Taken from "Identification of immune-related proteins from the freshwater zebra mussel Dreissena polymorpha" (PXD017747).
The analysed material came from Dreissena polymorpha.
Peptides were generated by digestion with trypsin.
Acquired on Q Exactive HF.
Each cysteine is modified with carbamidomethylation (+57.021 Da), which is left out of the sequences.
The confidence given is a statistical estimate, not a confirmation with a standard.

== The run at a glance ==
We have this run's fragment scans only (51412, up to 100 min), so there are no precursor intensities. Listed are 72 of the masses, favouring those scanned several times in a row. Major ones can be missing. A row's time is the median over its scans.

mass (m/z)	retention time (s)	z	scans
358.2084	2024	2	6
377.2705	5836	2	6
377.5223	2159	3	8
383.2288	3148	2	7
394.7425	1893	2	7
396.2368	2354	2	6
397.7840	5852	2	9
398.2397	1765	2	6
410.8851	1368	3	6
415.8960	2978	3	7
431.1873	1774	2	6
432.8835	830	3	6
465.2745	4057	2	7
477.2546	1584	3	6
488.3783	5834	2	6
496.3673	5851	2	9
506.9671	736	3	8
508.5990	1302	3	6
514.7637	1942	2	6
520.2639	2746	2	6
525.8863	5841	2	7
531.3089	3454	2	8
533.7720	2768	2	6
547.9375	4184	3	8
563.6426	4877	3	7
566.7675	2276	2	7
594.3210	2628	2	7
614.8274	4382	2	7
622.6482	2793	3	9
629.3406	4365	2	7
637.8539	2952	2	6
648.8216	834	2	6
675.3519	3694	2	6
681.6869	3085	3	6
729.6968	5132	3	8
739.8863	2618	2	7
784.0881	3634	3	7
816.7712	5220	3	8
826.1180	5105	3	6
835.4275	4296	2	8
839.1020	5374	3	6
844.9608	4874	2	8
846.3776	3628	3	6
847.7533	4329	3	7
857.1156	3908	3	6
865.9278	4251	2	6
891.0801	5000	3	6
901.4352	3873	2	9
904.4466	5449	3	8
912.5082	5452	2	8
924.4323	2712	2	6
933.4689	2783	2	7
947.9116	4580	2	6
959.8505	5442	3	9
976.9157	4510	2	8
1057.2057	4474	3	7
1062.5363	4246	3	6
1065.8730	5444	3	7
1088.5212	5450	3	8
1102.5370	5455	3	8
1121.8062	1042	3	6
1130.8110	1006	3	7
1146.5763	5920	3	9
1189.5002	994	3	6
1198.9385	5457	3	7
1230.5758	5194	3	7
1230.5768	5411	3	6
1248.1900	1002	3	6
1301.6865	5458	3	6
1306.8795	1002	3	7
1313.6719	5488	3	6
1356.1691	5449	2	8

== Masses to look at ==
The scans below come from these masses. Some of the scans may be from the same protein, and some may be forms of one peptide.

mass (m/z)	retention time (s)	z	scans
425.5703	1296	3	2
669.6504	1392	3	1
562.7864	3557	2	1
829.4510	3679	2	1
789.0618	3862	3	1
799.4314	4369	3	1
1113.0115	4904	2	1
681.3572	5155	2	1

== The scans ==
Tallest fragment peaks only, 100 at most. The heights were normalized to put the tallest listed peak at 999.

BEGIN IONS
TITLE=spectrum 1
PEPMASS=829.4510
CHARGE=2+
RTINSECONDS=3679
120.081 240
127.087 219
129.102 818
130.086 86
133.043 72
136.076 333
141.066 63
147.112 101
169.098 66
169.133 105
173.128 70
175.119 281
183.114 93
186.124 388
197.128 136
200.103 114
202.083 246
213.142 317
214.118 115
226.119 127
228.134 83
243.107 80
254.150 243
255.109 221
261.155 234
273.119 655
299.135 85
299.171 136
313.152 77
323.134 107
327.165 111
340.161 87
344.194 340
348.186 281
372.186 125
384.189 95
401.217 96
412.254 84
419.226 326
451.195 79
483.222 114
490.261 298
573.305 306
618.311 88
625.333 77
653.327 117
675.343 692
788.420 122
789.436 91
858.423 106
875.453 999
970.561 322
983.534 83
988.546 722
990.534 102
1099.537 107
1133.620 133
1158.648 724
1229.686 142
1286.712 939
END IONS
Labelled peaks: {"147.112": "y1", "261.155": "y2", "348.186": "y3", "419.226": "y4", "490.261": "y5", "618.311": "y6", "675.343": "y7", "788.420": "y8", "875.453": "y9", "988.546": "y10", "1158.648": "y12", "1229.686": "y13", "1286.712": "y14", "273.119": "b3", "372.186": "b4", "983.534": "b11", "129.102": "y1-H2O", "130.086": "y1-NH3", "401.217": "y4-H2O", "858.423": "y9-NH3", "141.066": "b2-H2O", "255.109": "b3-H2O", "483.222": "b6-NH3", "653.327": "b8-NH3", "344.194": "a4", "186.124": "NV-CO internal", "200.103": "QA internal", "202.083": "SN internal", "214.118": "NV internal", "228.134": "VGA internal", "299.171": "LGQ internal"}
Candidate: ASNVGAGLISLGQAASNK
Estimated probability: 0.99
Alternatives: none
Source protein: long-chain-fatty-acid--CoA ligase (DPMN_041282, A0A9D4CYI0)

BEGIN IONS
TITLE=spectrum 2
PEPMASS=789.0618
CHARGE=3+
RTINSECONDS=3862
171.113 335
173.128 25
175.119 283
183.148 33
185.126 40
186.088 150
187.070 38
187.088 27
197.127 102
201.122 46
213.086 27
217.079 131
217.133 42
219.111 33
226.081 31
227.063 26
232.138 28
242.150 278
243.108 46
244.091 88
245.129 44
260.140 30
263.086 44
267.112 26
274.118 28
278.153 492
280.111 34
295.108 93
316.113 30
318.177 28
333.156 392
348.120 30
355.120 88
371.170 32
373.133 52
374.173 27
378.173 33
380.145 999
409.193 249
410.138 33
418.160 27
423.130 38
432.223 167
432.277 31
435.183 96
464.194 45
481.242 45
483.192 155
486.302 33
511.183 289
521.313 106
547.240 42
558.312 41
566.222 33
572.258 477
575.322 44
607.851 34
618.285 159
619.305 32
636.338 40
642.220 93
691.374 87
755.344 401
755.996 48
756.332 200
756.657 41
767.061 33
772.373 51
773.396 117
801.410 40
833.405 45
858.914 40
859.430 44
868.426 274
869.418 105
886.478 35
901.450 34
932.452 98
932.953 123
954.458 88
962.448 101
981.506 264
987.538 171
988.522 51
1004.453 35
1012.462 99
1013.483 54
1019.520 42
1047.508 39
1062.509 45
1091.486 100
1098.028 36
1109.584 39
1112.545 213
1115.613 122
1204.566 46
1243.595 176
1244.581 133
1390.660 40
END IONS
Labelled peaks: {"175.119": "y1", "521.313": "y4", "636.338": "y5", "773.396": "y6", "886.478": "y7", "987.538": "y8", "1115.613": "y9", "558.312": "y9^2", "607.851": "y10^2", "801.410": "y13^2", "858.914": "y14^2", "932.452": "y15^2", "1012.462": "y16^2", "171.113": "b2", "242.150": "b3", "217.133": "y3-NH3^2", "619.305": "y5-NH3", "932.953": "y15^2+i"}
Candidate: GLAVCFDEEEVKTLHDAFKR selected as M+1
Estimated probability: 0.99
Alternatives: none
Source protein: long-chain-fatty-acid--CoA ligase (DPMN_041282, A0A9D4CYI0)

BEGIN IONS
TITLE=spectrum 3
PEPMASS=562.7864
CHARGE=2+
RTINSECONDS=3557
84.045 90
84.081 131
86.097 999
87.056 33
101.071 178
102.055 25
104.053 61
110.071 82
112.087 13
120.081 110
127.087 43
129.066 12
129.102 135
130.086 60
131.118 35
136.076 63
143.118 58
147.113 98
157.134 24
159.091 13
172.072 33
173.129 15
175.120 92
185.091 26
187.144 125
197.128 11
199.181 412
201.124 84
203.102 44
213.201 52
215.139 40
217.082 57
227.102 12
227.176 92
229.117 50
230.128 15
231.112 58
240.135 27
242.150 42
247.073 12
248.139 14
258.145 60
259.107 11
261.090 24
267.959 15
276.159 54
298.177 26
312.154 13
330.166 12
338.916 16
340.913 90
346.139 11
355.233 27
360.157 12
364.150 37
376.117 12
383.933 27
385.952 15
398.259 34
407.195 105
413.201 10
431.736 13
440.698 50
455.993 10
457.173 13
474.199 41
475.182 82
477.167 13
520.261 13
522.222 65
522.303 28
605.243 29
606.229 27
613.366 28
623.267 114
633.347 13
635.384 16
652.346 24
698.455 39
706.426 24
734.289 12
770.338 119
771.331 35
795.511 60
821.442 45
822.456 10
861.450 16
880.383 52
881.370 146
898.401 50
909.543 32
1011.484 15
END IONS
Labelled peaks: {"147.113": "y1", "276.159": "y2", "407.195": "y3", "522.222": "y4", "623.267": "y5", "770.338": "y6", "898.401": "y7", "1011.484": "y8", "227.176": "b2", "355.233": "b3", "129.102": "y1-H2O", "130.086": "y1-NH3", "258.145": "y2-H2O", "880.383": "y7-H2O", "881.370": "y7-NH3", "440.698": "y7-H2O^2", "199.181": "a2", "217.082": "TD internal", "242.150": "LQ internal", "247.073": "DM internal", "261.090": "ME internal", "346.139": "FTD-H2O internal", "364.150": "FTD internal", "376.117": "DME internal", "477.167": "TDME internal", "84.045": "imm(E-H2O)", "84.081": "imm(K-NH3)", "86.097": "imm(L/I)", "101.071": "imm(Q)", "102.055": "imm(E)", "104.053": "imm(M)", "120.081": "imm(F)"}
Candidate: LLQFTDMEK
Estimated probability: 0.99
Alternatives: none
Source protein: long-chain-fatty-acid--CoA ligase (DPMN_041282, A0A9D4CYI0)

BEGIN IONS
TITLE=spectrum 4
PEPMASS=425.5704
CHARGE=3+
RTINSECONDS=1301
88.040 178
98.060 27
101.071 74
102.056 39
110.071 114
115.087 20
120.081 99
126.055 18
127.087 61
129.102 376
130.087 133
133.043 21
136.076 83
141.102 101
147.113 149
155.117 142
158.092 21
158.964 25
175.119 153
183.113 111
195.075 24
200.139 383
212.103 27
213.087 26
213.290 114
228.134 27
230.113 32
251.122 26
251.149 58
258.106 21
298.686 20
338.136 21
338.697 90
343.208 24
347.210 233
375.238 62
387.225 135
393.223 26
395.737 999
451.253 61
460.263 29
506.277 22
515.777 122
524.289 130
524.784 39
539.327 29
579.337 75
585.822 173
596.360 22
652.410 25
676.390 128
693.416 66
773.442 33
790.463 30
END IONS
Labelled peaks: {"175.119": "y1", "343.208": "y3", "596.360": "y5", "298.686": "y5^2", "693.416": "y6", "347.210": "y6^2", "790.463": "y7", "395.737": "y7^2", "460.263": "y8^2", "524.289": "y9^2", "228.134": "b2", "158.092": "y1-NH3", "579.337": "y5-NH3", "676.390": "y6-NH3", "338.697": "y6-NH3^2", "773.442": "y7-NH3", "387.225": "y7-NH3^2", "451.253": "y8-H2O^2", "515.777": "y9-NH3^2", "200.139": "a2", "230.113": "QE-CO internal", "258.106": "QE internal", "101.071": "imm(Q)", "102.056": "imm(E)"}
Candidate: NLQEPPPRAPR
Estimated probability: 0.99
Alternatives: none
Source protein: Uncharacterized protein (DPMN_074571, A0A9D3YK40)

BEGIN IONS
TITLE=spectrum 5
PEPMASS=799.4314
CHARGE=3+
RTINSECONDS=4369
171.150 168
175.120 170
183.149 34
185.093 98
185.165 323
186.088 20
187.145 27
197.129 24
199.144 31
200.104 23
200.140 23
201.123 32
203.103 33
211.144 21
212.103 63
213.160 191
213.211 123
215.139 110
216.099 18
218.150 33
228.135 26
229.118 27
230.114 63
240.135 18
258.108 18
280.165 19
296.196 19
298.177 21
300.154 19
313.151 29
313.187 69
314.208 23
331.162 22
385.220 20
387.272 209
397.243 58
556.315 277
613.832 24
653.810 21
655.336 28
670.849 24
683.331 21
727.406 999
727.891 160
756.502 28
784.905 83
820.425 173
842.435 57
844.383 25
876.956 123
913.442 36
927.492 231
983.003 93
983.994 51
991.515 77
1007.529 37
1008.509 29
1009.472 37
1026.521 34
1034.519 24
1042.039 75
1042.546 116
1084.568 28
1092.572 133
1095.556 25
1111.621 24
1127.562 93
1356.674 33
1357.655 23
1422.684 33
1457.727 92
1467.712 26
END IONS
Labelled peaks: {"175.120": "y1", "387.272": "y3", "727.406": "y7", "842.435": "y8", "1111.621": "y10", "556.315": "y10^2", "613.832": "y11^2", "670.849": "y12^2", "784.905": "y14^2", "820.425": "y15^2", "876.956": "y16^2", "927.492": "y17^2", "991.515": "y18^2", "1042.039": "y19^2", "1092.572": "y20^2", "213.160": "b2", "314.208": "b3", "983.003": "y18-NH3^2", "296.196": "b3-H2O", "397.243": "b4-H2O", "185.165": "a2", "185.093": "TT-H2O internal", "187.145": "LT-CO internal", "197.129": "LT-H2O internal", "200.140": "IN-CO internal", "201.123": "DI-CO internal", "203.103": "TT internal", "212.103": "TQ-H2O internal", "215.139": "LT internal", "228.135": "IN internal", "229.118": "DI internal", "230.114": "TQ internal", "300.154": "LAD internal", "313.151": "TTQ-H2O internal", "331.162": "TTQ internal", "385.220": "DLR internal", "1042.546": "y19^2+i"}
Candidate: VLTTQTLADINDLRDPGADIVR
Estimated probability: 0.99
Alternatives: none
Source protein: Uncharacterized protein (DPMN_149128, A0A9D4J4F7)

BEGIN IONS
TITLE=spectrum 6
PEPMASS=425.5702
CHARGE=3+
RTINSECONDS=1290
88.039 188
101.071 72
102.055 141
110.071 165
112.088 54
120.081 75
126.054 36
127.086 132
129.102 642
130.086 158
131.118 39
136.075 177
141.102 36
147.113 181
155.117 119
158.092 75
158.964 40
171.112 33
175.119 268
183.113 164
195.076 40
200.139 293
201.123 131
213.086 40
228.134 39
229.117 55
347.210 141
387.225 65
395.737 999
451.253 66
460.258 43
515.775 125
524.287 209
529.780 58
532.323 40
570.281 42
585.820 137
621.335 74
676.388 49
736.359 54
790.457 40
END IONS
Same precursor as scan 4 and at about the same time. Recurring here: scan 4's b2, y1, y6^2, y7^2, y8^2 and y9^2.
Labelled peaks: {"175.119": "y1", "347.210": "y6^2", "395.737": "y7^2", "460.258": "y8^2", "524.287": "y9^2", "228.134": "b2", "158.092": "y1-NH3", "676.388": "y6-NH3", "387.225": "y7-NH3^2", "451.253": "y8-H2O^2", "515.775": "y9-NH3^2", "200.139": "a2", "101.071": "imm(Q)", "102.055": "imm(E)", "112.088": "imm(R-NH3)"}
Candidate: NLQEPPPRAPR
Estimated probability: 0.99
Alternatives: none
Source protein: Uncharacterized protein (DPMN_074571, A0A9D3YK40)

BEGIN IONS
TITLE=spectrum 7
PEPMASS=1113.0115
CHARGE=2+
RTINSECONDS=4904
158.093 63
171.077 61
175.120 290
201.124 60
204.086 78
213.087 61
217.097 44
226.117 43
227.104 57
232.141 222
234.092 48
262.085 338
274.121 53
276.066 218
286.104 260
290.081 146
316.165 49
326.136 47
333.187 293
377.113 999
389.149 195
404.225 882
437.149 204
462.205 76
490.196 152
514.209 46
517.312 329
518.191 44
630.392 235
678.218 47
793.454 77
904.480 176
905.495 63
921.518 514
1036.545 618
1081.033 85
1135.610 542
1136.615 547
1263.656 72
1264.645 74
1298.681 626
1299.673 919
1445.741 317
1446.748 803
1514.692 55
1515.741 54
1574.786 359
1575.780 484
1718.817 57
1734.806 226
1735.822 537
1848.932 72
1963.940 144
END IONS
Labelled peaks: {"175.120": "y1", "232.141": "y2", "333.187": "y3", "404.225": "y4", "517.312": "y5", "630.392": "y6", "793.454": "y7", "921.518": "y8", "1036.545": "y9", "1135.610": "y10", "1298.681": "y11", "1445.741": "y12", "1574.786": "y13", "1734.806": "y14", "262.085": "b2", "377.113": "b3", "490.196": "b4", "158.093": "y1-NH3", "316.165": "y3-NH3", "904.480": "y8-NH3", "234.092": "a2", "462.205": "a4", "274.121": "LC internal", "276.066": "CD internal", "290.081": "CE internal", "389.149": "CDL internal", "437.149": "CEF internal", "518.191": "DLCE internal", "1136.615": "y10+i", "1446.748": "y12+i", "1575.780": "y13+i", "1735.822": "y14+i"}
Candidate: TCDLCEFYVDQYLIATGR selected as M+1
Estimated probability: 0.99
Alternatives: none
Source protein: Uncharacterized protein (DPMN_149128, A0A9D4J4F7)

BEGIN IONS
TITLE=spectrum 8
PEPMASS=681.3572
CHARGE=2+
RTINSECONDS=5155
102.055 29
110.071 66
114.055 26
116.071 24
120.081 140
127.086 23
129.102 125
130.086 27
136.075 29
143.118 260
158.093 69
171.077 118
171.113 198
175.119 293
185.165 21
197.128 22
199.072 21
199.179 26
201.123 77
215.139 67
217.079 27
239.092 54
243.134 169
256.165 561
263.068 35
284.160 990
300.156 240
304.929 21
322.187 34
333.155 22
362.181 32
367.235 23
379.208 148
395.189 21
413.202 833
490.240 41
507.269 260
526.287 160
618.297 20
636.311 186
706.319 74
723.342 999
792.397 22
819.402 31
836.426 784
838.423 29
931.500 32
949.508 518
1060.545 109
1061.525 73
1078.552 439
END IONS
Labelled peaks: {"175.119": "y1", "322.187": "y2", "379.208": "y3", "507.269": "y4", "636.311": "y5", "723.342": "y6", "836.426": "y7", "949.508": "y8", "1078.552": "y9", "114.055": "b1", "171.077": "b2", "284.160": "b3", "413.202": "b4", "526.287": "b5", "158.093": "y1-NH3", "490.240": "y4-NH3", "618.297": "y5-H2O", "706.319": "y6-NH3", "819.402": "y7-NH3", "931.500": "y8-H2O", "1060.545": "y9-H2O", "1061.525": "y9-NH3", "395.189": "b4-H2O", "256.165": "a3", "143.118": "GL-CO internal", "171.113": "GL internal", "201.123": "LS internal", "215.139": "LE-CO internal", "243.134": "LE internal", "300.156": "GLE internal", "333.155": "QGF internal", "102.055": "imm(E)", "120.081": "imm(F)"}
Candidate: (+42.01)-AGLELLSEQGFR
Estimated probability: 0.99
Alternatives: none
Source protein: Exosome complex component RRP41 (DPMN_170704, A0A9D4DZ33)

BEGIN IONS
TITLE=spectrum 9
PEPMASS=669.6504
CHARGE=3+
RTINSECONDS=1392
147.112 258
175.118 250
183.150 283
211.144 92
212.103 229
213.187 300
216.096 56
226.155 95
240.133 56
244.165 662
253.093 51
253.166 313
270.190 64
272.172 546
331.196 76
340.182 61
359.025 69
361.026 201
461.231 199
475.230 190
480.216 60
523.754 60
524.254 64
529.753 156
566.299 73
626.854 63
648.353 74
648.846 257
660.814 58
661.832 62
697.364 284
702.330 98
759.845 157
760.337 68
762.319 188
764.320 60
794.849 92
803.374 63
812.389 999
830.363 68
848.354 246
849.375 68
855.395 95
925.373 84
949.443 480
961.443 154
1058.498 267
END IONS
Labelled peaks: {"147.112": "y1", "244.165": "y2", "331.196": "y3", "848.354": "y8", "961.443": "y9", "1058.498": "y10", "529.753": "y10^2", "270.190": "b2", "697.364": "b6", "812.389": "b7", "949.443": "b8", "475.230": "b8^2", "523.754": "b9^2", "702.330": "b12^2", "759.845": "b13^2", "226.155": "y2-H2O", "830.363": "y8-H2O", "253.166": "b2-NH3", "175.118": "b3-H2O^2", "340.182": "b6-H2O^2", "794.849": "b14-NH3^2", "183.150": "PI-CO internal", "211.144": "PI internal", "212.103": "PN internal", "216.096": "NT internal", "253.093": "DH internal", "524.254": "b9^2+i"}
Candidate: IRPNTDDHPIEDDSASPK
Estimated probability: 0.99
Alternatives: none
Source protein: Uncharacterized protein (DPMN_008498, A0A9D4N0I6)

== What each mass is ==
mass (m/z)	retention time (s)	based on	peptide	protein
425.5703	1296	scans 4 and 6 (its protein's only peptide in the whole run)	NLQEPPPRAPR	Uncharacterized protein (A0A9D3YK40) (rests on one peptide)
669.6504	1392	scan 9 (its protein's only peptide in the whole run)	IRPNTDDHPIEDDSASPK	Uncharacterized protein (A0A9D4N0I6) (rests on one peptide)
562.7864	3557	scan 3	LLQFTDMEK	long-chain-fatty-acid--CoA ligase (A0A9D4CYI0)
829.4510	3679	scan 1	ASNVGAGLISLGQAASNK	long-chain-fatty-acid--CoA ligase (A0A9D4CYI0)
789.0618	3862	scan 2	GLAVCFDEEEVKTLHDAFKR selected as M+1	long-chain-fatty-acid--CoA ligase (A0A9D4CYI0)
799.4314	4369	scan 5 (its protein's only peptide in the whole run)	VLTTQTLADINDLRDPGADIVR	Uncharacterized protein (A0A9D4J4F7) (rests on one peptide)
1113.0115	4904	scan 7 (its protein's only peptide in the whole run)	TCDLCEFYVDQYLIATGR selected as M+1	Uncharacterized protein (A0A9D4J4F7) (rests on one peptide)
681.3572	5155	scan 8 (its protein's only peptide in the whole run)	(+42.01)-AGLELLSEQGFR	Exosome complex component RRP41 (A0A9D4DZ33) (rests on one peptide)

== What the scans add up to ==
- Scans 1, 2 and 3: 3 peptides of long-chain-fatty-acid--CoA ligase (DPMN_041282, A0A9D4CYI0). These scans cover residues 70-89, 122-139 and 235-243 of its 394 residues.
- Scans 5 and 7: 2 peptides of Uncharacterized protein (DPMN_149128, A0A9D4J4F7). These scans cover residues 43-64 and 342-359 of its 684 residues.